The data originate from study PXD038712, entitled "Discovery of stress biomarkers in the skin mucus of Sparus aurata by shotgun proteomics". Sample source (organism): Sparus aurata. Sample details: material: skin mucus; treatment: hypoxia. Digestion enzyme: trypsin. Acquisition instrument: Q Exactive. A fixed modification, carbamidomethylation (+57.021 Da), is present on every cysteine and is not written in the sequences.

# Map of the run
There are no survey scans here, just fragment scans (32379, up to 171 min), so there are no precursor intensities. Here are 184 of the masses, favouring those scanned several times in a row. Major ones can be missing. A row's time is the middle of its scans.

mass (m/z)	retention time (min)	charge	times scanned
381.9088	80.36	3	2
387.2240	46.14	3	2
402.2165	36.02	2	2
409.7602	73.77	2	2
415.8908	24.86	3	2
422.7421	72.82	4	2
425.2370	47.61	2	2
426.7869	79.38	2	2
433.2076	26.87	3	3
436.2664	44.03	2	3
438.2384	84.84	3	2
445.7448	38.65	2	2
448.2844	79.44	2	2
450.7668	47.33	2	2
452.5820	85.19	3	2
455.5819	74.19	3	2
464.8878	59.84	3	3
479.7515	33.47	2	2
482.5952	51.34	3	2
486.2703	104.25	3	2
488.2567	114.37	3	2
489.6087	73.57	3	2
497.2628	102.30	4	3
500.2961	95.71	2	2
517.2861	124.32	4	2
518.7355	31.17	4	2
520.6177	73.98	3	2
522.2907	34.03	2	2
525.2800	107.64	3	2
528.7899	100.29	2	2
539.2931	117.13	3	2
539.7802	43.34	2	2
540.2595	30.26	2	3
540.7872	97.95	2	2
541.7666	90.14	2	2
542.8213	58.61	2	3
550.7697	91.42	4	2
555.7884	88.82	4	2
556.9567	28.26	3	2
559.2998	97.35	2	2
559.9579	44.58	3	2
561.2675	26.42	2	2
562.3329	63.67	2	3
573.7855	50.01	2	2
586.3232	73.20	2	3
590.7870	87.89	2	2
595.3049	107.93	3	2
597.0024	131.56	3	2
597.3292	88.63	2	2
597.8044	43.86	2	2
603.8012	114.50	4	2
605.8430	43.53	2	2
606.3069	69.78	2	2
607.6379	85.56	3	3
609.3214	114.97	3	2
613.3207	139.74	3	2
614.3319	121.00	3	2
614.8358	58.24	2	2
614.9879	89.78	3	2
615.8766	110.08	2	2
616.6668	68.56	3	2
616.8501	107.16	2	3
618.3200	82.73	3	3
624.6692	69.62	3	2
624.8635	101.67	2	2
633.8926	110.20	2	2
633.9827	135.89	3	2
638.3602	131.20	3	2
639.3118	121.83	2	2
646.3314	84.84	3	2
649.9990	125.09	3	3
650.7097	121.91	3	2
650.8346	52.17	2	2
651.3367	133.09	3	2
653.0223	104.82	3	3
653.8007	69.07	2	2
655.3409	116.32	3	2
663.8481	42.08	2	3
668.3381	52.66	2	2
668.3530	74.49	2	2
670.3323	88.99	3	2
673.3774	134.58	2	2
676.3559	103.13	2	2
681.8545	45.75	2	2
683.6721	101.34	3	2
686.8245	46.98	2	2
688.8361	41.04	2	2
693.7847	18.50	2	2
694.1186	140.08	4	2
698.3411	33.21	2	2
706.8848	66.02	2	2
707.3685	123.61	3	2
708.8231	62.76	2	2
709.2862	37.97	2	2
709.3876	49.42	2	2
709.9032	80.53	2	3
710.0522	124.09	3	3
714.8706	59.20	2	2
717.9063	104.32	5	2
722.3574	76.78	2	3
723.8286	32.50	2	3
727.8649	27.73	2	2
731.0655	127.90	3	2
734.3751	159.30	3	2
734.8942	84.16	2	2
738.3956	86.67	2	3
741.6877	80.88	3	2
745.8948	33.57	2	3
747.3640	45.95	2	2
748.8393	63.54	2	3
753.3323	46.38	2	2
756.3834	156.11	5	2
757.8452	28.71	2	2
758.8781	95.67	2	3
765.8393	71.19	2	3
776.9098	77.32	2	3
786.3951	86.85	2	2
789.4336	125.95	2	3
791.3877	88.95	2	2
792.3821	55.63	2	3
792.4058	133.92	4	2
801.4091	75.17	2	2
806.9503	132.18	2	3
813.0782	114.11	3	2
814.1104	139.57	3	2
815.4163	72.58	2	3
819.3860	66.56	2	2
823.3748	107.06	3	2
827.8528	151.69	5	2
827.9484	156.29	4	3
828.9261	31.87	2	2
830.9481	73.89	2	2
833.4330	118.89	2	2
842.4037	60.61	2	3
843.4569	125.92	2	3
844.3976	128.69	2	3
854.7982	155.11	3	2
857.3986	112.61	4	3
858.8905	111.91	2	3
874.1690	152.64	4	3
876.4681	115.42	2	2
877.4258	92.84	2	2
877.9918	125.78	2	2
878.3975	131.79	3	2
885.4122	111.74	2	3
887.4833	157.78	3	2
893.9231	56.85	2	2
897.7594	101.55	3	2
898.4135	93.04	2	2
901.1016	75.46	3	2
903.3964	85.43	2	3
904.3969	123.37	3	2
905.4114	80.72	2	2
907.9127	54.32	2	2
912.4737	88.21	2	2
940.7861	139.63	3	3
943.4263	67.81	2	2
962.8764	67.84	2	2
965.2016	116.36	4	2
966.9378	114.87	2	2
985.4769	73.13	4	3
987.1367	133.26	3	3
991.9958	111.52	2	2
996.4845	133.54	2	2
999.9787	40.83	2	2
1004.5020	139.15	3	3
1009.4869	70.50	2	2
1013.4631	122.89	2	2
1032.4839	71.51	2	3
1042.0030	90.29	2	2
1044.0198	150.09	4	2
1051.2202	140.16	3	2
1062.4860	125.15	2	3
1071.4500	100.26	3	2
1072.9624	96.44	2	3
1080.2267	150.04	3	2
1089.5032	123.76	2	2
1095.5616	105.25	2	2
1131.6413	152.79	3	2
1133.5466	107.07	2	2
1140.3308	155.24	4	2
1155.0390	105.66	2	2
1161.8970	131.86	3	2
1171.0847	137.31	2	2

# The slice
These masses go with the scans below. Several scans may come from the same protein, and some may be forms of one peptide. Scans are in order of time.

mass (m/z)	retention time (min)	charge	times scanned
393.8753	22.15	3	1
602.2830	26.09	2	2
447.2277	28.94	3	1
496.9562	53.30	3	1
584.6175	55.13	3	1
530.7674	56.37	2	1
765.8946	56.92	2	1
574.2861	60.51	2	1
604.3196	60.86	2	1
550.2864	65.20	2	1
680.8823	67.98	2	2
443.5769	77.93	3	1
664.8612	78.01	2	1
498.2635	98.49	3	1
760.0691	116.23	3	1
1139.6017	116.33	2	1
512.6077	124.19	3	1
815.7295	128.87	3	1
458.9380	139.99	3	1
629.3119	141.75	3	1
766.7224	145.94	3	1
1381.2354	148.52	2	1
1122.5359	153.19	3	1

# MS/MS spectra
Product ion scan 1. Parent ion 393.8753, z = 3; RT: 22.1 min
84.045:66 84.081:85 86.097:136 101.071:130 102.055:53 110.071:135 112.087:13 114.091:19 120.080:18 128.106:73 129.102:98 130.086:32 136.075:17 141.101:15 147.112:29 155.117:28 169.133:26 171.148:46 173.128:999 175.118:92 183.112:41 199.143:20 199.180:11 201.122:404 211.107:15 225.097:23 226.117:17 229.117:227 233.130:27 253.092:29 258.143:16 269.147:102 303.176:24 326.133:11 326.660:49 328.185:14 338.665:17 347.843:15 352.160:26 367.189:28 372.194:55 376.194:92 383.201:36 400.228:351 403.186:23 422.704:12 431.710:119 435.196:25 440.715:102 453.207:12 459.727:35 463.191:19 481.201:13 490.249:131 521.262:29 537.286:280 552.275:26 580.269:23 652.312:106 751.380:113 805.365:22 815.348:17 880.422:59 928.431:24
Identified fragments: y1 +R = 175.118, y2 +Q = 303.176, y3 +P = 400.228, y4 +H = 537.286, y4++ = 269.147, y5 +D = 652.312, y5++ = 326.660, y6 +V = 751.380, y6++ = 376.194, y7 +E = 880.422, y7++ = 440.715, y8++ +V = 490.249, b2 +TV = 201.122, y3-NH3 = 383.201, y6-H2O++ = 367.189, y7-H2O++ = 431.710, b2-H2O = 183.112, a2 = 173.128, int VV-CO = 171.148, int VV = 199.143, int VE-H2O = 211.107, int DH-CO = 225.097, int PQ = 226.117, int VE = 229.117, int DH = 253.092, int VVE = 328.185, int VDH = 352.160, int EVDH = 481.201, imm. E-H2O = 84.045, imm. Q = 101.071, imm. E = 102.055, imm. H = 110.071, imm. R-NH3 = 112.087
Plausible peptides: {"TVVEVDHPQR": 0.99}
Source protein: Envoplakin-like (LOC115575925, A0A671TZM8)

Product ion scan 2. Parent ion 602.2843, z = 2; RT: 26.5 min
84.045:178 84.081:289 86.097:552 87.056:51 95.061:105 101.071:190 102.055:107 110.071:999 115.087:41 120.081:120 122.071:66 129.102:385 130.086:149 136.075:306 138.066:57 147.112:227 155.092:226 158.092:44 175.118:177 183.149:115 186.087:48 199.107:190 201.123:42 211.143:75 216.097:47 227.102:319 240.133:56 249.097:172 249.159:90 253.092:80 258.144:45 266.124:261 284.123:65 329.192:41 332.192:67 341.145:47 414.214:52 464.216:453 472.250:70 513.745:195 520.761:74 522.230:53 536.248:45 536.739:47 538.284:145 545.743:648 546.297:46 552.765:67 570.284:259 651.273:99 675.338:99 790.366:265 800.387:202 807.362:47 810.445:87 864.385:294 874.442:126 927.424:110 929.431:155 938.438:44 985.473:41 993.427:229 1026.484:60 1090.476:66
Identified fragments: y1 +R = 175.118, y4 +EM(ox)A = 522.230, y5 +E = 651.273, y7 +GV = 807.362, y8 +G = 864.385, y9 +E = 993.427, y10 +P = 1090.476, y10++ = 545.743, b2 +IP = 211.143, y1-NH3 = 158.092, y3-CH4SO = 329.192, y8-CH4SO = 800.387, y9-CH4SO = 929.431, y10-CH4SO = 1026.484, y10-CH4SO++ = 513.745, y10-H2O++ = 536.739, a2 = 183.149, precursor-CH4SO++ = 570.284, int PEG = 284.123, int PEGG = 341.145, imm. E-H2O = 84.045, imm. L/I = 86.097, imm. E = 102.055
Plausible peptides: {"IPEGGVEEM(ox)AR": 0.90}
Source protein: Enoyl-CoA delta isomerase 2 (ECI2, A0A671YF58)

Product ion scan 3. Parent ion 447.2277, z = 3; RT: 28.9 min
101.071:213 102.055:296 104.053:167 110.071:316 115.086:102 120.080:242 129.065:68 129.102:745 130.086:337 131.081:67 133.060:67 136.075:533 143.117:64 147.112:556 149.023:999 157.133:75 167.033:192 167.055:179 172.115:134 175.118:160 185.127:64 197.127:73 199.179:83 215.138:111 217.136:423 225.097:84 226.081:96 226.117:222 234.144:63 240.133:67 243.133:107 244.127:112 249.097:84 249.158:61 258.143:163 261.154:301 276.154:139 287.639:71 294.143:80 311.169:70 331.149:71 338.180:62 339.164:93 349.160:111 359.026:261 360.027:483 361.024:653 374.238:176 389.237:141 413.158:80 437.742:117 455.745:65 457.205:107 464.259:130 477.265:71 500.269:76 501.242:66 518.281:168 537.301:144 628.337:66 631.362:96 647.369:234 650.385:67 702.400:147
Identified fragments: y1 +K = 147.112, y2 +E = 276.154, y3 +I = 389.237, y4 +E = 518.281, y5 +L = 631.362, y6 +A = 702.400, y8++ +PQ = 464.259, b3 +M(ox)QH = 413.158, y1-H2O = 129.102, y1-NH3 = 130.086, y2-H2O = 258.143, y4-H2O = 500.269, y8-NH3++ = 455.745, b3-CH4SO = 349.160, imm. Q = 101.071, imm. E = 102.055, imm. M = 104.053, imm. H = 110.071
Plausible peptides: {"M(ox)QHPQALEIEK": 0.99}
Source protein: Envoplakin-like (LOC115575925, A0A671TZM8)

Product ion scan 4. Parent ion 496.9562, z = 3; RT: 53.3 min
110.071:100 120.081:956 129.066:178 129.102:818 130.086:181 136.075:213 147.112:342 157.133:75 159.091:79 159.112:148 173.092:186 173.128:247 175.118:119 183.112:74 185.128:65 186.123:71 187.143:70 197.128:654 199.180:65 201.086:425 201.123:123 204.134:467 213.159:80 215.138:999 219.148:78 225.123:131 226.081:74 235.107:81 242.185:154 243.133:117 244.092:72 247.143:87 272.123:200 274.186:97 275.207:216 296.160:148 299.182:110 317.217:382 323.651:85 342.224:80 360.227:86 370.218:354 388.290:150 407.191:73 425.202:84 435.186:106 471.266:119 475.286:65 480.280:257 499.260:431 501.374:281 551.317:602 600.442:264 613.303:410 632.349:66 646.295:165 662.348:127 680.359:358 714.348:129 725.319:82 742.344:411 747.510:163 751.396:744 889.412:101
Identified fragments: y1 +K = 147.112, y2 +K = 275.207, y3 +L = 388.290, y4 +L = 501.374, y5 +V = 600.442, y6 +F = 747.510, b3 +RAA = 299.182, b4 +A = 370.218, b5 +E = 499.260, b6 +N = 613.303, b7 +E = 742.344, b8 +F = 889.412, y1-H2O = 129.102, y1-NH3 = 130.086, y9-H2O++ = 551.317, b7-NH3 = 725.319, a4 = 342.224, a5 = 471.266, a7 = 714.348, int AAE = 272.123, int FVL = 360.227, imm. F = 120.081
Plausible peptides: {"RAAAENEFVLLKK": 0.99}
Source protein: Keratin 4 (LOC115583917, A0A671XAX9) (or a close relative)
Likely interfering peptide: EIAEAYLGK, charge 2, m/z 497.27; its peaks: y2 = 204.134, b2 = 243.133, y3 = 317.217, y4 = 480.280, y6 = 680.359, y7 = 751.396

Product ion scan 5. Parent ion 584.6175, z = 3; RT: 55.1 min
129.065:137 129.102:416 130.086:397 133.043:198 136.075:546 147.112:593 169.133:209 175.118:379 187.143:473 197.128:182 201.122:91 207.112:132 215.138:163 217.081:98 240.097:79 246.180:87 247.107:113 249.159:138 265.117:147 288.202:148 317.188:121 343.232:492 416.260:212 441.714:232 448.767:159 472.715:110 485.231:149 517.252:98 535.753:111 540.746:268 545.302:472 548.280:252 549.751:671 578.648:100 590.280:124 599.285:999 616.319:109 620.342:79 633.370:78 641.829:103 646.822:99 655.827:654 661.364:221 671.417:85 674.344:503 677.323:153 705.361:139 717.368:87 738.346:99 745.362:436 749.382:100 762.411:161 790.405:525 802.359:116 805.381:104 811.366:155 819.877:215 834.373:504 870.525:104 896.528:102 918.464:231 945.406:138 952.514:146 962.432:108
Identified fragments: y1 +R = 175.118, y2 +I = 288.202, y3 +Q = 416.260, y4 +E = 545.302, y5 +E = 674.344, y6 +C = 834.373, y7 +Q = 962.432, y11++ = 738.346, y12++ +Y = 819.877, b4 = 548.280, b5 +L = 661.364, b6 +E = 790.405, b7 +Q = 918.464, y7-NH3 = 945.406, y7-H2O++ = 472.715, y12-NH3++ = 811.366, a2 = 249.159, a5 = 633.370, a6 = 762.411, imm. C(cam) = 133.043, imm. Y = 136.075
Plausible peptides: {"IYRDLEQCEEQIR": 0.99}
Source protein: Envoplakin-like (LOC115575925, A0A671TZM8)
Likely interfering peptide: RTCVVEHSEVLVPVK, charge 3, m/z 584.65; its peaks: y1 = 147.112, y2 = 246.180, y3 = 343.232, b4 = 517.252, b5 = 616.319, b6 = 745.362, y8 = 870.525

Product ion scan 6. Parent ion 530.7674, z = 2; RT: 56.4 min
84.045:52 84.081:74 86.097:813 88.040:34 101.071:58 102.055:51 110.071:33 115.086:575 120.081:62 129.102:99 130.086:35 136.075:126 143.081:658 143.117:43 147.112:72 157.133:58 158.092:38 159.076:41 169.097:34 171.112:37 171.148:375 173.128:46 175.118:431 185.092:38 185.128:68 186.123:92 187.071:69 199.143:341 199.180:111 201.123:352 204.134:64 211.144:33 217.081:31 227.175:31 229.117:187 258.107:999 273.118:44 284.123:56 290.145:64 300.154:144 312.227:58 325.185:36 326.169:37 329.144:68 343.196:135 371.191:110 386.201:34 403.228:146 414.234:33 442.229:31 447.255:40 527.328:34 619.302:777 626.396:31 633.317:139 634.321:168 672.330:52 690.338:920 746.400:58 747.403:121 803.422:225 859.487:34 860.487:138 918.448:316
Identified fragments: y1 +R = 175.118, y2 +D = 290.145, y3 +L = 403.228, y5 +SE = 619.302, y6 +A = 690.338, y7 +L = 803.422, y8 +D = 918.448, b2 +AA = 143.081, b3 +D = 258.107, b4 +L = 371.191, b5 +A = 442.229, y1-NH3 = 158.092, y2-NH3 = 273.118, y3-NH3 = 386.201, y6-H2O = 672.330, a2 = 115.086, a4 = 343.196, a5 = 414.234, int LA-CO = 157.133, int AS = 159.076, int LA = 185.128, int AD = 187.071, int DL-CO = 201.123, int SE = 217.081, int DL = 229.117, int ADL = 300.154, imm. E-H2O = 84.045, imm. L/I = 86.097, imm. D = 88.040, imm. E = 102.055
Plausible peptides: {"AADLASELDR": 0.99}
Source protein: Envoplakin-like (LOC115575925, A0A671TZM8)
Likely interfering peptide: VVLIGESGVGK, charge 2, m/z 529.32; its peaks: y1 = 147.112, b2 = 199.143, y2 = 204.134, b3 = 312.227, y5 = 447.255, y7 = 633.317, y8 = 746.400, y9 = 859.487

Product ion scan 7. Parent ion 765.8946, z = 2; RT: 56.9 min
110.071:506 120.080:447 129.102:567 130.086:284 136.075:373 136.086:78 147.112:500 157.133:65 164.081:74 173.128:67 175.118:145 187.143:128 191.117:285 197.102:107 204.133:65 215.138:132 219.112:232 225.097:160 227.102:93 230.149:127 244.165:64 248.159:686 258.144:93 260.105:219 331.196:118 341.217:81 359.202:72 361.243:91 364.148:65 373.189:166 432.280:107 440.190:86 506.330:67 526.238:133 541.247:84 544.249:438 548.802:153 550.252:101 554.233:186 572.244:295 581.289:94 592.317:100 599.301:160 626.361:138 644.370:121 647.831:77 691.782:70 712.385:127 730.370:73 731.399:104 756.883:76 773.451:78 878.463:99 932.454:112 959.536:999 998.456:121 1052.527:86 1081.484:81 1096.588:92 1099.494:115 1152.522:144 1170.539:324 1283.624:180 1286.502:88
Identified fragments: y1 +K = 147.112, y2 +T = 248.159, y3 +I = 361.243, y4 +A = 432.280, y9 = 959.536, y10 +H = 1096.588, y10++ = 548.802, y11++ +S = 592.317, y13++ +FE = 730.370, b2 +AF = 219.112, b5 +ESH = 572.244, b9 = 998.456, b10 +T = 1099.494, b10++ = 550.252, b11 +A = 1170.539, b12 +I = 1283.624, y1-H2O = 129.102, y1-NH3 = 130.086, y2-H2O = 230.149, y12-H2O++ = 647.831, b5-H2O = 554.233, b10-H2O = 1081.484, b10-H2O++ = 541.247, b11-H2O = 1152.522, a2 = 191.117, a5 = 544.249, precursor-H2O++ = 756.883, int LT-CO = 187.143, int SH-CO = 197.102, int LT = 215.138, int SH = 225.097, int PE = 227.102, int FES = 364.148, int PESLTA = 599.301, imm. H = 110.071, imm. F = 120.080
Plausible peptides: {"AFESHPESLTAITK": 0.99}
Source protein: Uncharacterized LOC115588455 (LOC115588455, A0A671TVD5)

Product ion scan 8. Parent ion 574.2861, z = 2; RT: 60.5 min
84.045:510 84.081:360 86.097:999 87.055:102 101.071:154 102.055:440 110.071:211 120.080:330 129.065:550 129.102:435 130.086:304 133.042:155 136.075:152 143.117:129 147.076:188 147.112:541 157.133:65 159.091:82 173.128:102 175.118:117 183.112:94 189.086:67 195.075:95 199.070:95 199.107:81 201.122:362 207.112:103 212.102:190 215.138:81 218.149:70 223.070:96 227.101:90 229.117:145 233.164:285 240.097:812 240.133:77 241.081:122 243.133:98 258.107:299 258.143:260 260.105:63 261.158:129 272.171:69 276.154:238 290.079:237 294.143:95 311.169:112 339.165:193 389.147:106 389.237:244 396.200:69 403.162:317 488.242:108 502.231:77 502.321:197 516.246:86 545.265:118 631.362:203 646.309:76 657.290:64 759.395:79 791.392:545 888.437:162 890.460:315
Identified fragments: y1 +K = 147.112, y2 +E = 276.154, y3 +L = 389.237, y4 +L = 502.321, y5 +E = 631.362, y6 +C = 791.392, y6++ = 396.200, y7 +V = 890.460, b2 +EQ = 258.107, y1-H2O = 129.102, y1-NH3 = 130.086, y2-H2O = 258.143, b2-H2O = 240.097, b2-NH3 = 241.081, b3-H2O = 339.165, a1 = 102.055, int EL-CO = 215.138, int EL = 243.133, int VC = 260.105, int CE = 290.079, int VCE = 389.147, int CEL = 403.162, int VCEL = 502.231, int CELL = 516.246, imm. E-H2O = 84.045, imm. K-NH3 = 84.081, imm. L/I = 86.097, imm. Q = 101.071, imm. C(cam) = 133.042
Plausible peptides: {"EQVCELLEK": 0.99}
Source protein: Uncharacterized LOC115588455 (LOC115588455, A0A671TVD5)

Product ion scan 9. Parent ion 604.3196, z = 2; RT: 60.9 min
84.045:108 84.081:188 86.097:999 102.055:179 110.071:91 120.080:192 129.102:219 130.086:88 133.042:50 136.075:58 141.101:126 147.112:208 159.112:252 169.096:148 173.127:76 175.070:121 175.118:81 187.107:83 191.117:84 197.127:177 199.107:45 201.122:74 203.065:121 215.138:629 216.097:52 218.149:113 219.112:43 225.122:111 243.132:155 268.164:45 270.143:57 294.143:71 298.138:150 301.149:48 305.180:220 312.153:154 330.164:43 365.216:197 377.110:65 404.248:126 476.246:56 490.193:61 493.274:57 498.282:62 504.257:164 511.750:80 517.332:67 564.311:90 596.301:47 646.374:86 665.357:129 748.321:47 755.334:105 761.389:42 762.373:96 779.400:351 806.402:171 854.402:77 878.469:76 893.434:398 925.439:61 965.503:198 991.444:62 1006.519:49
Identified fragments: y1 +K = 147.112, y2 +A = 218.149, y3 +F = 365.216, y4 +Q = 493.274, y5 +A = 564.311, y6 +T = 665.357, y7 +N = 779.400, y8 +V = 878.469, y9 +S = 965.503, b2 +EL = 243.132, b3 +S = 330.164, y1-H2O = 129.102, y1-NH3 = 130.086, y2-NH3 = 201.122, y4-NH3 = 476.246, y7-H2O = 761.389, y7-NH3 = 762.373, b2-H2O = 225.122, b3-H2O = 312.153, a1 = 102.055, a2 = 215.138, int SV-CO = 159.112, int SV-H2O = 169.096, int SV = 187.107, int FA-CO = 191.117, int NT = 216.097, int FA = 219.112, int SVN = 301.149, imm. E-H2O = 84.045, imm. K-NH3 = 84.081, imm. L/I = 86.097, imm. F = 120.080
Plausible peptides: {"ELSVNTAQFAK": 0.99}
Source protein: Sorting nexin-2 (SNX2, A0A671UT52)
Likely interfering peptide: DSLSCEIVSAK, charge 2, m/z 604.79; its peaks: b2 = 203.065, y3 = 305.180, y4 = 404.248, y5 = 517.332, y6 = 646.374, y7 = 806.402, y8 = 893.434, y9 = 1006.519

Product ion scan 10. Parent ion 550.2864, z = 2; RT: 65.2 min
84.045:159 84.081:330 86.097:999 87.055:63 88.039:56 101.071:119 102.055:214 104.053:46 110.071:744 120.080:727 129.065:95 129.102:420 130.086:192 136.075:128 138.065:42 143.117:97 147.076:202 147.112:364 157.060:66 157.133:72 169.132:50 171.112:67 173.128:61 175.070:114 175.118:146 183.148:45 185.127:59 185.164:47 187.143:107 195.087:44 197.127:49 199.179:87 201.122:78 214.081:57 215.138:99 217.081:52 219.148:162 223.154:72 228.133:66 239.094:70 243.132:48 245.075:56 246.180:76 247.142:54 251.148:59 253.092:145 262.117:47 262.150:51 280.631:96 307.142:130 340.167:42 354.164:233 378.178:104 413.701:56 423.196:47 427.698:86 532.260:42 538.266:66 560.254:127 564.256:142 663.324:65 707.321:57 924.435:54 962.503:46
Identified fragments: y1 +K = 147.112, y2 +V = 246.180, y8 = 962.503, b2 +HD = 253.092, b4 +LG = 423.196, b5 +H = 560.254, b5++ = 280.631, b6 +F = 707.321, b6++ = 354.164, b7++ +F = 427.698, y1-H2O = 129.102, y1-NH3 = 130.086, y4-NH3++ = 262.150, a5 = 532.260, int LG-CO = 143.117, int LG = 171.112, int GH = 195.087, int FV-CO = 219.148, int FV = 247.142, imm. K-NH3 = 84.081, imm. L/I = 86.097, imm. D = 88.039, imm. H = 110.071, imm. F = 120.080
Plausible peptides: {"HDLGHFFVK": 0.99}
Source protein: Biliverdin reductase B (BLVRB, A0A671VDX8)

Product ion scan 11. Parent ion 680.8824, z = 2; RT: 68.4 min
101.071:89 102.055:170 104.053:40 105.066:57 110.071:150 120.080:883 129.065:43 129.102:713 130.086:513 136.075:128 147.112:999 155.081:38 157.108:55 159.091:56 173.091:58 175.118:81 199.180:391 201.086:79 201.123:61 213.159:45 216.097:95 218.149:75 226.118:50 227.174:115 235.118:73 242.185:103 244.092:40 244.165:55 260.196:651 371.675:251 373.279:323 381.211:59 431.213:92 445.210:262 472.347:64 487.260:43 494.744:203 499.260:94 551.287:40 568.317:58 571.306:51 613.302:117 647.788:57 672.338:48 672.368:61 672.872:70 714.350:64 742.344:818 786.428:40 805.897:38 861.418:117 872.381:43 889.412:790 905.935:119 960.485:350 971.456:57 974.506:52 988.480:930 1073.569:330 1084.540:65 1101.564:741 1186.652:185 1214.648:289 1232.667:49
Against scan 4, the neutral mass is about 128.10 Da lighter. Shared peaks include scan 4's b5, b6, b7, b8 and y1. Shifted by that mass: scan 4's y3 to 260.196 (y2 here), y4 to 373.279 (y3 here), y5 to 472.347 (y4 here).
Identified fragments: y1 +K = 147.112, y2 +L = 260.196, y3 +L = 373.279, y4 +V = 472.347, b5 = 499.260, b6 +N = 613.302, b7 +E = 742.344, b7++ = 371.675, b8 +F = 889.412, b8++ = 445.210, b9 +V = 988.480, b9++ = 494.744, b10 +L = 1101.564, b10++ = 551.287, b11 +L = 1214.648, y1-H2O = 129.102, y1-NH3 = 130.086, y2-H2O = 242.185, y8-NH3 = 974.506, b8-NH3 = 872.381, b9-NH3 = 971.456, b10-NH3 = 1084.540, a7 = 714.350, a8 = 861.418, a9 = 960.485, a10 = 1073.569, a11 = 1186.652, precursor-NH3++ = 672.368, int AE-CO = 173.091, int LL-CO = 199.180, int AE = 201.086, int VL = 213.159, int EN-CO = 216.097, int LL = 227.174, int EN = 244.092, imm. E = 102.055, imm. F = 120.080, precursor-NH3++ iso1 = 672.872
Plausible peptides: {"RAAAENEFVLLK": 0.99}
Source protein: Keratin 4 (LOC115583917, A0A671XAX9) (or a close relative)

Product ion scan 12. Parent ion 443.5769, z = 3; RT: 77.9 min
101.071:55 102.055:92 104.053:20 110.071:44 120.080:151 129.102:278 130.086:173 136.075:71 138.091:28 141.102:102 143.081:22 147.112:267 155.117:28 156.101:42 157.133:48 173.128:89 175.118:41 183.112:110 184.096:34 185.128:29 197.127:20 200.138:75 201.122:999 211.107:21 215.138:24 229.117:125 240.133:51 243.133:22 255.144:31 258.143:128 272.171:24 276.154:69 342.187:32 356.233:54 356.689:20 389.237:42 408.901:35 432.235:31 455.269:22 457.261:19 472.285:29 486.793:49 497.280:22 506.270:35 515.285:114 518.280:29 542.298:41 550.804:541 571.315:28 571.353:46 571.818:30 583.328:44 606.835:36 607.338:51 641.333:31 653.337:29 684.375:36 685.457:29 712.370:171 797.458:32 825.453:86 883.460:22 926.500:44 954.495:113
Identified fragments: y1 +K = 147.112, y2 +E = 276.154, y3 +L = 389.237, y4 +E = 518.280, y8++ = 515.285, y9++ +A = 550.804, b2 +DL = 229.117, y1-H2O = 129.102, y1-NH3 = 130.086, y2-H2O = 258.143, b2-H2O = 211.107, a2 = 201.122, int LA-CO = 157.133, int LA = 185.128, int EL-CO = 215.138, int EL = 243.133, int ANR = 342.187, int LANR = 455.269, imm. Q = 101.071, imm. E = 102.055
Plausible peptides: {"DLANRLQELEK": 0.99}
Source protein: Envoplakin-like (LOC115575925, A0A671TZM8)

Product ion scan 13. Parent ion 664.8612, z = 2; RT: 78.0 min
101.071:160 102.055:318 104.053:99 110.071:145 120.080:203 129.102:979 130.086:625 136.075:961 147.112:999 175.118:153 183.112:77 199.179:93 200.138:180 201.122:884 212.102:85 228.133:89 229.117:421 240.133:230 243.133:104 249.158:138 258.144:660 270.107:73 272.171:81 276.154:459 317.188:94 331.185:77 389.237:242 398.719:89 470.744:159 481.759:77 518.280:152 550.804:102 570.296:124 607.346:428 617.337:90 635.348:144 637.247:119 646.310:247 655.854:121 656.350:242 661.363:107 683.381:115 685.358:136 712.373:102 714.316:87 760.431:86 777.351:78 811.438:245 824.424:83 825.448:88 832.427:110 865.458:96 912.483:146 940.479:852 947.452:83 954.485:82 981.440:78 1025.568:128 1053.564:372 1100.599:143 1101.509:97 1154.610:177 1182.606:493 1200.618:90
The same neutral mass as scan 12, in a different charge state and at about the same time. The peaks in common include scan 12's b2, y1, y2, y3, y4 and y9++.
Identified fragments: y1 +K = 147.112, y2 +E = 276.154, y3 +L = 389.237, y4 +E = 518.280, y9 = 1100.599, y9++ = 550.804, y10++ +L = 607.346, b2 +DL = 229.117, b5 +ANR = 570.296, b6 +L = 683.381, b7 +Q = 811.438, b8 +E = 940.479, b8++ = 470.744, b9 +L = 1053.564, b10 +E = 1182.606, y1-H2O = 129.102, y1-NH3 = 130.086, y2-H2O = 258.144, a2 = 201.122, a8 = 912.483, a9 = 1025.568, a10 = 1154.610, precursor-H2O++ = 655.854, precursor-NH3++ = 656.350, int EL = 243.133, imm. Q = 101.071, imm. E = 102.055
Plausible peptides: {"DLANRLQELEK": 0.99}
Source protein: Envoplakin-like (LOC115575925, A0A671TZM8)

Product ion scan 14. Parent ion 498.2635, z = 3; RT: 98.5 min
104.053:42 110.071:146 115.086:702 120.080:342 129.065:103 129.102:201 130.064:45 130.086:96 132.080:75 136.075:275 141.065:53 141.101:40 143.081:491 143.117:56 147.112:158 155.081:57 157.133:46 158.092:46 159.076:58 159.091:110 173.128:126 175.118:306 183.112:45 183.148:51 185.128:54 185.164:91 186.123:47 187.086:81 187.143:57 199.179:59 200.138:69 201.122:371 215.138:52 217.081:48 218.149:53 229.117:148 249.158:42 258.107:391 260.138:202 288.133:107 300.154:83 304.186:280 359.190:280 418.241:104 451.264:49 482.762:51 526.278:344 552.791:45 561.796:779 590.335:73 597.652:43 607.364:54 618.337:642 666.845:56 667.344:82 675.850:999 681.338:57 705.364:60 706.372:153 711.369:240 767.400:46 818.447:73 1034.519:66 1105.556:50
Against scan 6, this peptide measures about 432.25 Da heavier. Shared peaks include that scan's b2, b3 and y1.
Identified fragments: y1 +R = 175.118, y3 +IY = 451.264, y4 +R = 607.364, y4++ = 304.186, y6++ +LD = 418.241, y7++ +E = 482.762, y8++ +S = 526.278, y9++ +A = 561.796, y10++ +L = 618.337, y11++ +D = 675.850, y12++ +A = 711.369, b2 +AA = 143.081, b3 +D = 258.107, y1-NH3 = 158.092, y4-NH3 = 590.335, y5-NH3 = 705.364, y6-NH3 = 818.447, y8-NH3 = 1034.519, y9-NH3 = 1105.556, y9-H2O++ = 552.791, y11-H2O++ = 666.845, y11-NH3++ = 667.344, a2 = 115.086, int AS-H2O = 141.065, int LA-CO = 157.133, int AS = 159.076, int LA = 185.128, int DL-CO = 201.122, int SE = 217.081, int DL = 229.117, int ADL = 300.154, imm. Y = 136.075
Plausible peptides: {"AADLASELDRIYR": 0.99}
Source protein: Envoplakin-like (LOC115575925, A0A671TZM8)

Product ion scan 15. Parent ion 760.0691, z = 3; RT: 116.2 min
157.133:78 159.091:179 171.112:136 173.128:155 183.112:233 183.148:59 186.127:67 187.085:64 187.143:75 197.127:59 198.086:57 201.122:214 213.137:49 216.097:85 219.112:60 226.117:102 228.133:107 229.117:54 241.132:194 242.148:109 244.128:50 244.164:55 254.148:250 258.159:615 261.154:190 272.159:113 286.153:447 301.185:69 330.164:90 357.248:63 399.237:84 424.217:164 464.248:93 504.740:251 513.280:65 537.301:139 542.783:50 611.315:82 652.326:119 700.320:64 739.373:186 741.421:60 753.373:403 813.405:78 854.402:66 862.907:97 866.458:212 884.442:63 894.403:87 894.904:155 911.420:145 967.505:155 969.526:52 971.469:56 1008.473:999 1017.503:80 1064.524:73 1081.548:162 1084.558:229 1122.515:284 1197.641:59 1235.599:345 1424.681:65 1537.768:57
Identified fragments: y2 +NK = 261.154, y3 +Y = 424.217, y4 +L = 537.301, y5 +D = 652.326, y6 +T = 753.373, y7 +L = 866.458, y8 +T = 967.505, y9 +N = 1081.548, y12 +DDI = 1424.681, y13 +I = 1537.768, b2 +LS = 201.122, b3 +A = 272.159, b7 = 741.421, b9 +ID = 969.526, b10 +D = 1084.558, b10++ = 542.783, b11 +I = 1197.641, y2-NH3 = 244.128, y9-NH3 = 1064.524, b2-H2O = 183.112, b3-H2O = 254.148, a2 = 173.128, a3 = 244.164, int LTD = 330.164
Plausible peptides: {"LSAINNKIDDINTLTDLYNK": 0.99}
Source protein: Envoplakin-like (LOC115575925, A0A671TZM8)

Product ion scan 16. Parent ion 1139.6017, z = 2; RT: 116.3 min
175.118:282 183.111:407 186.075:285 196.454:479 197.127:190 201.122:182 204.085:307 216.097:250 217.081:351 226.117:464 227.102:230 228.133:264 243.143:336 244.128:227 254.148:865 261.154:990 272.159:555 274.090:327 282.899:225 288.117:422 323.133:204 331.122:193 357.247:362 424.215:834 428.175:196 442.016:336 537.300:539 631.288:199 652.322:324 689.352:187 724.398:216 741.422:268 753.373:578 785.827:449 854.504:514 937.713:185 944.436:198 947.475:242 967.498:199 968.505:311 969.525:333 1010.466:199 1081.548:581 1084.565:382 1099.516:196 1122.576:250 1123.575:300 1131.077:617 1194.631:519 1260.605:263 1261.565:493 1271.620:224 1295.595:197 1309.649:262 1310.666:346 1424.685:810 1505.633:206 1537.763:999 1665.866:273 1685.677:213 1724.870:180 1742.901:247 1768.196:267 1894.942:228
The same neutral mass as scan 15, in a different charge state and at about the same time. Recurring here: that scan's y3, y4, y5, y6, y8, y9, y12 and y13.
Identified fragments: y2 +NK = 261.154, y3 +Y = 424.215, y4 +L = 537.300, y5 +D = 652.322, y6 +T = 753.373, y8 +TL = 967.498, y9 +N = 1081.548, y10 +I = 1194.631, y11 +D = 1309.649, y12 +D = 1424.685, y13 +I = 1537.763, y14 +K = 1665.866, y16++ +NN = 947.475, b2 +LS = 201.122, b3 +A = 272.159, b7 = 741.422, b8 +I = 854.504, b9 +D = 969.525, b10 +D = 1084.565, y2-H2O = 243.143, y2-NH3 = 244.128, b2-H2O = 183.111, b3-H2O = 254.148, b7-NH3 = 724.398, b16-NH3 = 1724.870, precursor-NH3++ = 1131.077, int NT = 216.097, int TD = 217.081, int IN = 228.133
Plausible peptides: {"LSAINNKIDDINTLTDLYNK": 0.99}
Source protein: Envoplakin-like (LOC115575925, A0A671TZM8)

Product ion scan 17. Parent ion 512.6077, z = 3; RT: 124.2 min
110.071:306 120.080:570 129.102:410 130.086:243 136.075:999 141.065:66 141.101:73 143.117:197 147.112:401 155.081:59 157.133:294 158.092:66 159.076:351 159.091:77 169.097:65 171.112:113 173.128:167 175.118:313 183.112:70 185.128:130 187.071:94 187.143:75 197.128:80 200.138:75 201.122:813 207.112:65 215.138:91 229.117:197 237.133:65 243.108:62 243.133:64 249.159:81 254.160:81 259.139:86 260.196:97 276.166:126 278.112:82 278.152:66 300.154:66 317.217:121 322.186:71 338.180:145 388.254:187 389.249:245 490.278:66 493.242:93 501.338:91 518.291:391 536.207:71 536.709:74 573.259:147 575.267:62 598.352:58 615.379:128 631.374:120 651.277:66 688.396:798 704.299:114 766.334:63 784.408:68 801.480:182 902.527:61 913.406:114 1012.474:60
Identified fragments: y1 +R = 175.118, y2 +T = 276.166, y3 +L = 389.249, y4 +E = 518.291, y5 +L = 631.374, y6 +G = 688.396, y7 +L = 801.480, y8 +T = 902.527, b2 +DL = 229.117, y1-NH3 = 158.092, y2-NH3 = 259.139, a2 = 201.122, int LG-CO = 143.117, int LG = 171.112, int TL-CO = 187.143, int TL-H2O = 197.128, int TL = 215.138, int NQ = 243.108, int LE = 243.133, int YN = 278.112, int GLE = 300.154, imm. Y = 136.075
Plausible peptides: {"DLYNQTLGLELTR": 0.99}
Source protein: Envoplakin-like (LOC115575925, A0A671TZM8)

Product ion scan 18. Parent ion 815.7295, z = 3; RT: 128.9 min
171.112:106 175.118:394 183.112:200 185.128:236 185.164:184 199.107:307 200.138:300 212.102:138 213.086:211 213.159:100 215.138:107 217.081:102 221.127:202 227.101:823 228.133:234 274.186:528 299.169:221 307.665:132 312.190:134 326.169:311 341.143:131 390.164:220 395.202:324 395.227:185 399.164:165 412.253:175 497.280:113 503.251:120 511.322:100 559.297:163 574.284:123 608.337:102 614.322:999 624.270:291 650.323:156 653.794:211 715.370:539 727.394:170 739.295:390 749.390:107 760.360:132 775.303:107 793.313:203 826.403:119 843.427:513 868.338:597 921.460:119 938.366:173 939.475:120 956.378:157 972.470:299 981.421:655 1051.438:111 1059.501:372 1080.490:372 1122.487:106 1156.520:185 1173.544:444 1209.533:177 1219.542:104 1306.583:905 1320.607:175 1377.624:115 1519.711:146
Identified fragments: y1 +R = 175.118, y2 +V = 274.186, y5 +PNE = 614.322, y5++ = 307.665, y6 +T = 715.370, y7 +Q = 843.427, y8 +E = 972.470, y9 +S = 1059.501, y10 +N = 1173.544, y11 +F = 1320.607, b2 +QV = 228.133, b3 +A = 299.169, b4 +L = 412.253, b5 +V = 511.322, b7 +DT = 727.394, b9 +PD = 939.475, y7-NH3 = 826.403, y10-NH3 = 1156.520, b4-NH3 = 395.227, b6-H2O = 608.337, b9-H2O = 921.460, a2 = 200.138, int PNE = 341.143, int PDW = 399.164
Plausible peptides: {"QVALVDTPDWFNSEQTPNEVR": 0.99}
Source protein: Uncharacterized LOC115588455 (LOC115588455, A0A671TVD5)
Likely interfering peptide: TFCGTPEYLAPEVLEDNDYGR, charge 3, m/z 816.03; its peaks: y3 = 395.202, y5 = 624.270, y6 = 739.295, b7 = 793.313, y7 = 868.338, b8 = 956.378, y8 = 981.421, y9 = 1080.490, y10 = 1209.533, y11 = 1306.583, y12 = 1377.624

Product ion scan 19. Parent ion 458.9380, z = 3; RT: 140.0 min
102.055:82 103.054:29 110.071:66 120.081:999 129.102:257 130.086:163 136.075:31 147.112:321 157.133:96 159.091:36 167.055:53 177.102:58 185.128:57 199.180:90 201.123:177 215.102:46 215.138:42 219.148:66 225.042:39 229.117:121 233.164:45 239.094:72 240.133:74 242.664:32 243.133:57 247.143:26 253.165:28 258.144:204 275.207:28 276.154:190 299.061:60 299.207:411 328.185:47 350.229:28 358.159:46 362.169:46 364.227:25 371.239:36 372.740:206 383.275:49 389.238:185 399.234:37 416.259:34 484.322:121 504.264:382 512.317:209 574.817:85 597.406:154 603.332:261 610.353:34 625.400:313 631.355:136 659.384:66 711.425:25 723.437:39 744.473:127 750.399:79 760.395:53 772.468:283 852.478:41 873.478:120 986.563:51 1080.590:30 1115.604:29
Identified fragments: y1 +K = 147.112, y2 +E = 276.154, y3 +L = 389.238, y4 +D = 504.264, y5 +V = 603.332, y6 +F = 750.399, y9++ +REL = 574.817, y10++ +L = 631.355, b3 +LLR = 383.275, b4 +E = 512.317, b5 +L = 625.400, b6 +F = 772.468, b8 +VD = 986.563, y1-H2O = 129.102, y1-NH3 = 130.086, y2-H2O = 258.144, a2 = 199.180, a4 = 484.322, a5 = 597.406, a6 = 744.473, int DL-CO = 201.123, int VD = 215.102, int EL-CO = 215.138, int FV-CO = 219.148, int DL = 229.117, int EL = 243.133, int FV = 247.143, int VDL = 328.185, int DLE = 358.159, int FVD = 362.169, int LRE = 399.234, imm. E = 102.055, imm. F = 120.081
Plausible peptides: {"LLRELFVDLEK": 0.99}
Source protein: Envoplakin-like (LOC115575925, A0A671TZM8)

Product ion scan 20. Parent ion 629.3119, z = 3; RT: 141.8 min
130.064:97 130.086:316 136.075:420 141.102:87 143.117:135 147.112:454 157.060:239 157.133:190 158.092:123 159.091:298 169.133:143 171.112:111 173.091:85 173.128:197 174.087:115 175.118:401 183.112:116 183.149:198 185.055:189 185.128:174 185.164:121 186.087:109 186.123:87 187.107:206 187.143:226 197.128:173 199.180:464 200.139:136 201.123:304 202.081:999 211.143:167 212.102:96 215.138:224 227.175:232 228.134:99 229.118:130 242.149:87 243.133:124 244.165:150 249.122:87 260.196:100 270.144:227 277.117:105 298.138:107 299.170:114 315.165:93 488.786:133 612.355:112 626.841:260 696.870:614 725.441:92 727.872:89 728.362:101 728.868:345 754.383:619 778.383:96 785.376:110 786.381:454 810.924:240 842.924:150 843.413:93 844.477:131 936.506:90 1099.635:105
Identified fragments: y1 +R = 175.118, y8++ = 488.786, y10++ +FE = 626.841, y12++ +GM(ox) = 728.868, y13++ +D = 786.381, y14++ +I = 842.924, b2 +SN = 202.081, b3 +I = 315.165, y1-NH3 = 158.092, y5-NH3 = 612.355, y6-NH3 = 725.441, y12-CH4SO++ = 696.870, y13-CH4SO++ = 754.383, y14-CH4SO++ = 810.924, b2-NH3 = 185.055, b3-NH3 = 298.138, a2 = 174.087, int IAN = 299.170, imm. Y = 136.075
Plausible peptides: {"SNIDGM(ox)FEAYIANLRR": 0.90}
Source protein: Keratin 4 (LOC115583917, A0A671XAX9) (or a close relative)

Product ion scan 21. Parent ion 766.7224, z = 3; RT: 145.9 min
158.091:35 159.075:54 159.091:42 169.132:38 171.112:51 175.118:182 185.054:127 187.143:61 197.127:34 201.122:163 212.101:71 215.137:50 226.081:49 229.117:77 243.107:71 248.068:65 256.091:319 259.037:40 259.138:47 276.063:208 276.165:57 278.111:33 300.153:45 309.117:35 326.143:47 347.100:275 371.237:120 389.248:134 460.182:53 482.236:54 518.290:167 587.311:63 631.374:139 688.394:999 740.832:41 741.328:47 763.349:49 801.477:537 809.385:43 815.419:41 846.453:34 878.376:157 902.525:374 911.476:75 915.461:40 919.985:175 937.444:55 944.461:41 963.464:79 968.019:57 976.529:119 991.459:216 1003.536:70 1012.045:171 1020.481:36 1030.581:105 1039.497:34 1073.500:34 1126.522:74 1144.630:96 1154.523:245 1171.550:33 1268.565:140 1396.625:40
Compared with scan 17, this peptide measures about 762.34 Da heavier. The peaks in common include that scan's y1, y2, y3, y4, y5, y6, y7 and y8. Moved by the same mass: that scan's b2 to 991.459 (b8 here).
Identified fragments: y1 +R = 175.118, y2 +T = 276.165, y3 +L = 389.248, y4 +E = 518.290, y5 +L = 631.374, y6 +G = 688.394, y7 +L = 801.477, y8 +T = 902.525, y9 +Q = 1030.581, y10 +N = 1144.630, y14++ = 846.453, y15++ +F = 919.985, y16++ +I = 976.529, y17++ +A = 1012.045, b2 +DC = 276.063, b3 +A = 347.100, b4 +I = 460.182, b6 +FR = 763.349, b7 +D = 878.376, b8 +L = 991.459, b9 +Y = 1154.523, b10 +N = 1268.565, b11 +Q = 1396.625, y1-NH3 = 158.091, y2-NH3 = 259.138, y3-H2O = 371.237, y15-NH3++ = 911.476, y16-NH3++ = 968.019, y17-NH3++ = 1003.536, b12-NH3++ = 740.832, a2 = 248.068, a8 = 963.464, a9 = 1126.522, int LG = 171.112, int TL-CO = 187.143, int TL-H2O = 197.127, int DL-CO = 201.122, int TL = 215.137, int DL = 229.117, int NQ = 243.107, int YN = 278.111, int GLE = 300.153, b12-NH3++ iso1 = 741.328
Plausible peptides: {"DCAIFRDLYNQTLGLELTR": 0.99}
Source protein: Envoplakin-like (LOC115575925, A0A671TZM8)

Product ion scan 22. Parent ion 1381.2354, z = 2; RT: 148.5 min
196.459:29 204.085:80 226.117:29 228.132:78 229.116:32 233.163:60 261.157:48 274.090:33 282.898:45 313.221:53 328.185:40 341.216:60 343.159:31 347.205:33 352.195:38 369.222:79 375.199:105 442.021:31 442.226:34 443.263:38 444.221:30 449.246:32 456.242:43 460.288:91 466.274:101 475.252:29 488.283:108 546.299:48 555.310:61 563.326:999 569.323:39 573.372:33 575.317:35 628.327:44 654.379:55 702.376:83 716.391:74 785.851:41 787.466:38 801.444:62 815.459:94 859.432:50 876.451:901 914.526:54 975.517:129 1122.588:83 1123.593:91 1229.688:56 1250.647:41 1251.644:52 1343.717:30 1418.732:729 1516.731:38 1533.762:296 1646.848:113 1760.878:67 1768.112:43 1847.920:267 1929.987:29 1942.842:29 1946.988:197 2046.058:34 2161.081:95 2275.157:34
Identified fragments: y3 +PPR = 369.222, y4 +P = 466.274, y5 +P = 563.326, y8 +PSE = 876.451, y9 +V = 975.517, y10 +F = 1122.588, y11 +Q = 1250.647, y13 +PA = 1418.732, y14 +D = 1533.762, y15 +I = 1646.848, y16 +N = 1760.878, y17 +S = 1847.920, y18 +V = 1946.988, y19 +V = 2046.058, y20 +D = 2161.081, b2 +FI = 261.157, b4 +GG = 375.199, b5 +I = 488.283, b7 +ID = 716.391, b8 +V = 815.459, b9 +V = 914.526, b13 = 1343.717, y3-NH3 = 352.195, y4-NH3 = 449.246, y5-NH3 = 546.299, y8-NH3 = 859.432, y14-NH3 = 1516.731, a2 = 233.163, a4 = 347.205, a5 = 460.288, a8 = 787.466, int NI = 228.132, int ID = 229.116, int IDV = 328.185, int IGGI = 341.216, int NID = 343.159, int PAQF = 444.221, y10 iso1 = 1123.593, y11 iso1 = 1251.644
Plausible peptides: {"FIGGIIDVVSNIDPAQFVPSEPPPPR": 0.99}
Source protein: Calpain small 1a (capns1a, U5YQT2)

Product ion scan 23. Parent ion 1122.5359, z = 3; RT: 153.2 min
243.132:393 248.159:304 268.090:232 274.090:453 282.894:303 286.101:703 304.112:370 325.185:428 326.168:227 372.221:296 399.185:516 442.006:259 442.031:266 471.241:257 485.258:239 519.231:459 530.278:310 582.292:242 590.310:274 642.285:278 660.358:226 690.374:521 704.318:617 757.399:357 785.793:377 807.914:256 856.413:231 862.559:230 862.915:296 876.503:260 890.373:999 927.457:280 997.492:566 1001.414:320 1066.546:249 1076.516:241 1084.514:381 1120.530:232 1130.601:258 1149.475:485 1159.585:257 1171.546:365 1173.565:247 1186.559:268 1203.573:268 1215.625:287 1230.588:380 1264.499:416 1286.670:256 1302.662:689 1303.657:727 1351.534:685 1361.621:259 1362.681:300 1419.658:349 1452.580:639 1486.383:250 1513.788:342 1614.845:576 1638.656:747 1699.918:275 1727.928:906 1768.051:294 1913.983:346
Identified fragments: y6 = 704.318, y8 +GE = 890.373, y10 +MQ = 1149.475, y11 +D = 1264.499, y12 +S = 1351.534, y13 +T = 1452.580, y14 +W = 1638.656, b3 +DST = 304.112, b5 +LI = 530.278, b11 = 1286.670, b13 +NL = 1513.788, b13++ = 757.399, b14 +T = 1614.845, b14++ = 807.914, b15 +L = 1727.928, b16 +W = 1913.983, y9-NH3 = 1001.414, b3-H2O = 286.101, b4-H2O = 399.185, a15 = 1699.918
Plausible peptides: {"DSTLIMQLLRDNLTLWTSDMQGEGEEQNK": 0.90}
Source protein: 14-3-3 protein epsilon (YWHAE, A0A671U3Q7)

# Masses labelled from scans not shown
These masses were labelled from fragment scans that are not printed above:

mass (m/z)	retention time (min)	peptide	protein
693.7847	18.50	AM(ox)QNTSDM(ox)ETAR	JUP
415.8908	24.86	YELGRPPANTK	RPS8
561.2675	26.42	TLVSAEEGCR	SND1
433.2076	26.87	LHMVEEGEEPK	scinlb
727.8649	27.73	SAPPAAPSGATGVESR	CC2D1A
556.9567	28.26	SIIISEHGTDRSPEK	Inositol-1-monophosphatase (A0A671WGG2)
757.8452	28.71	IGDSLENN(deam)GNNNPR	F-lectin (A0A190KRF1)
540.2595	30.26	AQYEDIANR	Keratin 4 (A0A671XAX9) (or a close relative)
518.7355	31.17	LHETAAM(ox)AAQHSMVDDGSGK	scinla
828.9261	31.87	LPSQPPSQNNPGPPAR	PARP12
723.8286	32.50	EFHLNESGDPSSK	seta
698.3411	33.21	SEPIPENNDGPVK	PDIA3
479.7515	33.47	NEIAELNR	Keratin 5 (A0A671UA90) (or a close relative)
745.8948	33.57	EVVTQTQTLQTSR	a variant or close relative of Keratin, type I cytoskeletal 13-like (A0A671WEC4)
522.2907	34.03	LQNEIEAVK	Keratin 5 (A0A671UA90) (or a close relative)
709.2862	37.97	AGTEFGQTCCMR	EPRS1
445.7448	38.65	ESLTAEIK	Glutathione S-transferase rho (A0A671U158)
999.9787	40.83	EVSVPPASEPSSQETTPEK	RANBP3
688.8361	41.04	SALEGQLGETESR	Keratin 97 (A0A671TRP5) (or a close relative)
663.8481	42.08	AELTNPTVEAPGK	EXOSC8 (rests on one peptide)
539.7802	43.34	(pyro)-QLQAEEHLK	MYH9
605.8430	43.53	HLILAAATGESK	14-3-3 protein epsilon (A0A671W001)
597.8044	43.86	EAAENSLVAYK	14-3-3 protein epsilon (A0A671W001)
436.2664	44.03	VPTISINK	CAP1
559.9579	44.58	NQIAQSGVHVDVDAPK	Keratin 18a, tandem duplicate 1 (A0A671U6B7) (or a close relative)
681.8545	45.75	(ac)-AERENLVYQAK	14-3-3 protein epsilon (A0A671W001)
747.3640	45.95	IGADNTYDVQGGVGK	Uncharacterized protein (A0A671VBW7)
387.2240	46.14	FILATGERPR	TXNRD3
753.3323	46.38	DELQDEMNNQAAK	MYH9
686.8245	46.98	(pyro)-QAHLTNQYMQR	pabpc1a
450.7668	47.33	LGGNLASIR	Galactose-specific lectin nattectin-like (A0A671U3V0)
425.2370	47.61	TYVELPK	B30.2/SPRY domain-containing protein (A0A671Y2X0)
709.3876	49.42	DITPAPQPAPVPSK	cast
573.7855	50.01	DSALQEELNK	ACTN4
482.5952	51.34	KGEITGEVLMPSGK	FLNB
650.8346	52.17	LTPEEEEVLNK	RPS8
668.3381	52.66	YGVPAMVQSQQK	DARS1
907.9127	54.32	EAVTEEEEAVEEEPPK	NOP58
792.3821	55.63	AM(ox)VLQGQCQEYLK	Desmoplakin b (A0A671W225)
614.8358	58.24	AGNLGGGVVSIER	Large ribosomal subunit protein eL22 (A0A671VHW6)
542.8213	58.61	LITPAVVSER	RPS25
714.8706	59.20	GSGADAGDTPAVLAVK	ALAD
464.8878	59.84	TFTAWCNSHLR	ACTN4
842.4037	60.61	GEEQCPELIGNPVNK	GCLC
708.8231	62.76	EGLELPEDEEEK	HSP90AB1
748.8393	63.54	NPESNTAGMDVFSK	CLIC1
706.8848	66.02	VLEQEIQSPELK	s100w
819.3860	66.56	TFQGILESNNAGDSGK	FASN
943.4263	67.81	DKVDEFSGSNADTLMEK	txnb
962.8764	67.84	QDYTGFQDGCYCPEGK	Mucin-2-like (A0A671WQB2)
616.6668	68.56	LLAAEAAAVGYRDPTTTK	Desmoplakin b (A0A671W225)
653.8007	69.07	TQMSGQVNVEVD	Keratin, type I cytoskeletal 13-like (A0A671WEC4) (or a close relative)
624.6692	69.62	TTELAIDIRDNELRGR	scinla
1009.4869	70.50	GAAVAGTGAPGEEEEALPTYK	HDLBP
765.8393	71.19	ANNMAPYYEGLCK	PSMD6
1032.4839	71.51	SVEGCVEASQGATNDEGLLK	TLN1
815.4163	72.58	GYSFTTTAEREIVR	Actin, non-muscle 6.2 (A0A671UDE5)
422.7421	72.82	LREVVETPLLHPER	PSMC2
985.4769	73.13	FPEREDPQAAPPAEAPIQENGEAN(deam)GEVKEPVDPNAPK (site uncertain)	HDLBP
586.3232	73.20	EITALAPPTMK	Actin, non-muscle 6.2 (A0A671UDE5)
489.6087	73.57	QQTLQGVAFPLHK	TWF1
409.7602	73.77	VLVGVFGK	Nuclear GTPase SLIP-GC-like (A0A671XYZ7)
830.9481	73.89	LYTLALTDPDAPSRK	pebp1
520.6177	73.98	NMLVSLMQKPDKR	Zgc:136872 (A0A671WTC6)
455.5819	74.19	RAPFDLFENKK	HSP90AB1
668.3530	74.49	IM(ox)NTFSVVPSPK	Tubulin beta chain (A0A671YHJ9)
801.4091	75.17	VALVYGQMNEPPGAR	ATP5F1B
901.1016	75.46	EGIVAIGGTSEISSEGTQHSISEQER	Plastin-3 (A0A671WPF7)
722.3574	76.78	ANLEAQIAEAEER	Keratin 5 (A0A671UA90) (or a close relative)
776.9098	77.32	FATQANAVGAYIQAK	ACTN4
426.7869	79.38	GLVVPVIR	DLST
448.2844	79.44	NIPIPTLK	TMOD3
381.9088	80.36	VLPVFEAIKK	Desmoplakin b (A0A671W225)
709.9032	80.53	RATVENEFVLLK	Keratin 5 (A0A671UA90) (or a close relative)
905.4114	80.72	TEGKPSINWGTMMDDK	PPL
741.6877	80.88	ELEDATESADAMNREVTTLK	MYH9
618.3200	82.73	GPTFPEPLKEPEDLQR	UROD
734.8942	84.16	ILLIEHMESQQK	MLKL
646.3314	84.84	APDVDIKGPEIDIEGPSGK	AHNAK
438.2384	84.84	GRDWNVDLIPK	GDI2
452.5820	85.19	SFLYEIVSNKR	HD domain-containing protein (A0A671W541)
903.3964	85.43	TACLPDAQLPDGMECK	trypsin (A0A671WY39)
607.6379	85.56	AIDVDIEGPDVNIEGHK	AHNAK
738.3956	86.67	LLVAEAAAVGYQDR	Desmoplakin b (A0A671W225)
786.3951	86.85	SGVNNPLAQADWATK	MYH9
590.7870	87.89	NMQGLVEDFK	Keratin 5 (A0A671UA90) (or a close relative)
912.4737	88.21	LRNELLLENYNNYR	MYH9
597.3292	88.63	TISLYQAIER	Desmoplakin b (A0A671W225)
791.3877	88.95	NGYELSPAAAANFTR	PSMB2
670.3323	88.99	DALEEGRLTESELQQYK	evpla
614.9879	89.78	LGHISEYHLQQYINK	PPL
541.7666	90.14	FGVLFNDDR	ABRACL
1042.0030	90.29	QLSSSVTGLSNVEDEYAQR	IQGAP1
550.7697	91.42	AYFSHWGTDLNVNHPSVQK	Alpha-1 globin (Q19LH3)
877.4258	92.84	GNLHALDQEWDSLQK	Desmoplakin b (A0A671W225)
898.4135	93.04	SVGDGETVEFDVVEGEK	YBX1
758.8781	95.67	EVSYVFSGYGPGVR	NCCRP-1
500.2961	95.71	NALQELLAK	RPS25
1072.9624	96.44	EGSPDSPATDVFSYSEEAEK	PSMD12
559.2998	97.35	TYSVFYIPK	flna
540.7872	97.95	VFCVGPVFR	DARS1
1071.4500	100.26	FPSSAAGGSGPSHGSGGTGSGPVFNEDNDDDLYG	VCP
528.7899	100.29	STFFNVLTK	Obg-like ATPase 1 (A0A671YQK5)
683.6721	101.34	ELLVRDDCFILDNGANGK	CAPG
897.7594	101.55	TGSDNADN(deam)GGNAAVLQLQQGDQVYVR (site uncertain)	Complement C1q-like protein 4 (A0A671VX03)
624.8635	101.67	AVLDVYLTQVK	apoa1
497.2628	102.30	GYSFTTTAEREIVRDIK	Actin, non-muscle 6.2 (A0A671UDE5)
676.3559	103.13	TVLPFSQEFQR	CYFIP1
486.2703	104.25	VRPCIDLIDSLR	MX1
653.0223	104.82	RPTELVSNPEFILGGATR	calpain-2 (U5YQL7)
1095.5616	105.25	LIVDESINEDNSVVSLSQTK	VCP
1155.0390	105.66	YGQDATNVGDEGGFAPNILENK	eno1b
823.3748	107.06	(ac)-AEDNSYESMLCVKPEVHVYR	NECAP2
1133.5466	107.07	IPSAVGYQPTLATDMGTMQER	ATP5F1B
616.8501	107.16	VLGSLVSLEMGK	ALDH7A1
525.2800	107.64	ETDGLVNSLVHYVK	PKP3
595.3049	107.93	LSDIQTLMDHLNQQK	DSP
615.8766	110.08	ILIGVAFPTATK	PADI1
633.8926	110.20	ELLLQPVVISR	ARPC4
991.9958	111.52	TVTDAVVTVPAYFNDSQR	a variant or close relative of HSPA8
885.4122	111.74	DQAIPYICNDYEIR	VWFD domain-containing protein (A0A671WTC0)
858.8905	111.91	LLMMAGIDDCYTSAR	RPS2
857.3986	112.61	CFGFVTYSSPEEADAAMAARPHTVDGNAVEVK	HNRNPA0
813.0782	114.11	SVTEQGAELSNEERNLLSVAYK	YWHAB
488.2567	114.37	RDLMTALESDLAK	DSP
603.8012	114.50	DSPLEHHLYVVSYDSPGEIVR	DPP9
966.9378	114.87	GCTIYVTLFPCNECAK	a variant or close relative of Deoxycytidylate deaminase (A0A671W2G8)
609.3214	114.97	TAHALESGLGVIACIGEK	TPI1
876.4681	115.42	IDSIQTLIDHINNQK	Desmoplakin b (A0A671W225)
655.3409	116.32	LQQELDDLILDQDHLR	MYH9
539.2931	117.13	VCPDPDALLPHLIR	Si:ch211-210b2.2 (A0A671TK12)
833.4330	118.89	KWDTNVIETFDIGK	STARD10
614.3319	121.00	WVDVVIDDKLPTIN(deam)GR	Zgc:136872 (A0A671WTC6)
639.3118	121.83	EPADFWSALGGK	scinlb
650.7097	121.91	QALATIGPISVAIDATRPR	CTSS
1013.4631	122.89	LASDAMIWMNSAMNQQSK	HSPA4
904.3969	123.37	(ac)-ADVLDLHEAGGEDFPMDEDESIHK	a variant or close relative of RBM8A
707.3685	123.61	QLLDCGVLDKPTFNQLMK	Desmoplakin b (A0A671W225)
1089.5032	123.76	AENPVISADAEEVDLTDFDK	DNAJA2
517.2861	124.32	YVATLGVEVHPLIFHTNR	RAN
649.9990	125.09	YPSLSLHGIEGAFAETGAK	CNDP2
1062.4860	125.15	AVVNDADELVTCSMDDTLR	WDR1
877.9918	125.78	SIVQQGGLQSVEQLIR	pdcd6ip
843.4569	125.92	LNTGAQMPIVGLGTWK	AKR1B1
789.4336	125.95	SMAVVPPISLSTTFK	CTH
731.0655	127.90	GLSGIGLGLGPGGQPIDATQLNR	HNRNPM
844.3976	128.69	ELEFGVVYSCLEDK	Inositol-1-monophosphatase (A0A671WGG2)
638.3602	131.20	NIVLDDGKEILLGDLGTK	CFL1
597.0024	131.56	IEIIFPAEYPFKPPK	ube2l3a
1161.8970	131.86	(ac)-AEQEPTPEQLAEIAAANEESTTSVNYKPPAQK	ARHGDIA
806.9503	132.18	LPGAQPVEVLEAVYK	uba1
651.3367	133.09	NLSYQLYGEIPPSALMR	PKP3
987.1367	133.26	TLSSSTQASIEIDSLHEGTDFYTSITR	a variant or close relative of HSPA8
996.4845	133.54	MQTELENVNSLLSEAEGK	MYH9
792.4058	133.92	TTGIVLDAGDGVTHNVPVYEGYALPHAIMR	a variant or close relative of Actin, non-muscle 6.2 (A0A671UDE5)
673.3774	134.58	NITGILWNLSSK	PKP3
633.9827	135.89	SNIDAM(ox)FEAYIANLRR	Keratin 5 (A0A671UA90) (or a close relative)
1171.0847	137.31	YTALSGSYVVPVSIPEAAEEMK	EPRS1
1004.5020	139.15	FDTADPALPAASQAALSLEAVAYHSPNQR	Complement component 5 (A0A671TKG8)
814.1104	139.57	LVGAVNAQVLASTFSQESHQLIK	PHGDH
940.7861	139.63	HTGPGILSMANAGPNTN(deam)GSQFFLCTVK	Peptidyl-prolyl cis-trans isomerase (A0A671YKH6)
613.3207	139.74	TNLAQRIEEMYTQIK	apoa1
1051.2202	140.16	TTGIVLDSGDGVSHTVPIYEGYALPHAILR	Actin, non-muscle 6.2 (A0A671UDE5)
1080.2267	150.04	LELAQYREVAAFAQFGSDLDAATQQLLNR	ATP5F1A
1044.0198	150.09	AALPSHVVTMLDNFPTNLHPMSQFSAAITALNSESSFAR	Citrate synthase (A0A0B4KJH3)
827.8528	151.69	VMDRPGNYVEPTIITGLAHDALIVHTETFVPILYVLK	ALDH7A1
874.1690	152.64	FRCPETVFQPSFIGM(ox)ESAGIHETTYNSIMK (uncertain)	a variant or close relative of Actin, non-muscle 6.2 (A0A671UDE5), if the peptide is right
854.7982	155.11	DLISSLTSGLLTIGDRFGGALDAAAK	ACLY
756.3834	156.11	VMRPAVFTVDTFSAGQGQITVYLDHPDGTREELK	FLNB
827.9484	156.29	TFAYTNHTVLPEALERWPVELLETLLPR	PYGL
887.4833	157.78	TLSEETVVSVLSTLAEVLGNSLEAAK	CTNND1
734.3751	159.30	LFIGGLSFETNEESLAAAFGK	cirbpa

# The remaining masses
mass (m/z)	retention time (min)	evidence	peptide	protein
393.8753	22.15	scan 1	TVVEVDHPQR	Envoplakin-like (A0A671TZM8)
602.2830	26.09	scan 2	IPEGGVEEM(ox)AR	ECI2
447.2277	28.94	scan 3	M(ox)QHPQALEIEK	Envoplakin-like (A0A671TZM8)
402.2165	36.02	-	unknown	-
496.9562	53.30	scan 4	RAAAENEFVLLKK	Keratin 4 (A0A671XAX9) (or a close relative)
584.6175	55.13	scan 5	IYRDLEQCEEQIR	Envoplakin-like (A0A671TZM8)
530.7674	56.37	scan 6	AADLASELDR	Envoplakin-like (A0A671TZM8)
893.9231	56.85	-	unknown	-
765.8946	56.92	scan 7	AFESHPESLTAITK	Uncharacterized LOC115588455 (A0A671TVD5)
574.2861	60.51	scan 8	EQVCELLEK	Uncharacterized LOC115588455 (A0A671TVD5)
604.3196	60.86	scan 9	ELSVNTAQFAK	SNX2
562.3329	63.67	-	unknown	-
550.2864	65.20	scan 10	HDLGHFFVK	BLVRB
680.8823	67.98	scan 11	RAAAENEFVLLK	Keratin 4 (A0A671XAX9) (or a close relative)
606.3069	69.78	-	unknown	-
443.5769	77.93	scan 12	DLANRLQELEK	Envoplakin-like (A0A671TZM8)
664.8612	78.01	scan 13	DLANRLQELEK	Envoplakin-like (A0A671TZM8)
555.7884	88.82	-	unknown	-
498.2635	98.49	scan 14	AADLASELDRIYR	Envoplakin-like (A0A671TZM8)
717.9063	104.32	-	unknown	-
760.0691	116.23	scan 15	LSAINNKIDDINTLTDLYNK	Envoplakin-like (A0A671TZM8)
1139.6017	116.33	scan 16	LSAINNKIDDINTLTDLYNK	Envoplakin-like (A0A671TZM8)
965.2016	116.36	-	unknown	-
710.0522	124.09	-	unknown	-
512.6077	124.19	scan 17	DLYNQTLGLELTR	Envoplakin-like (A0A671TZM8)
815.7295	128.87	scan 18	QVALVDTPDWFNSEQTPNEVR	Uncharacterized LOC115588455 (A0A671TVD5)
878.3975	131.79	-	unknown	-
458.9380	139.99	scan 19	LLRELFVDLEK	Envoplakin-like (A0A671TZM8)
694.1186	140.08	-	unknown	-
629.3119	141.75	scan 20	SNIDGM(ox)FEAYIANLRR	Keratin 4 (A0A671XAX9) (or a close relative)
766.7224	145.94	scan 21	DCAIFRDLYNQTLGLELTR	Envoplakin-like (A0A671TZM8)
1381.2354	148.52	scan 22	FIGGIIDVVSNIDPAQFVPSEPPPPR	capns1a
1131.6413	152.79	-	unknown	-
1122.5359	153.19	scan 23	DSTLIMQLLRDNLTLWTSDMQGEGEEQNK	YWHAE
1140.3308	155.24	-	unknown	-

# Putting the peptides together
- Scans 1, 3, 5, 6, 12, 13, 14, 15, 16, 17, 19 and 21: 10 peptides of Envoplakin-like (LOC115575925, A0A671TZM8). These scans cover residues 116-126, 130-140, 152-170, 176-185, 198-220, 235-245 and 284-303 of its 1709 residues.
- Scans 4, 11 and 20: 3 peptides of Keratin 4 (LOC115583917, A0A671XAX9). These scans cover residues 155-170 and 207-219 of its 484 residues.
- Scans 7, 8 and 18: 3 peptides of Uncharacterized LOC115588455 (LOC115588455, A0A671TVD5). These scans cover residues 181-189, 421-434 and 447-467 of its 977 residues.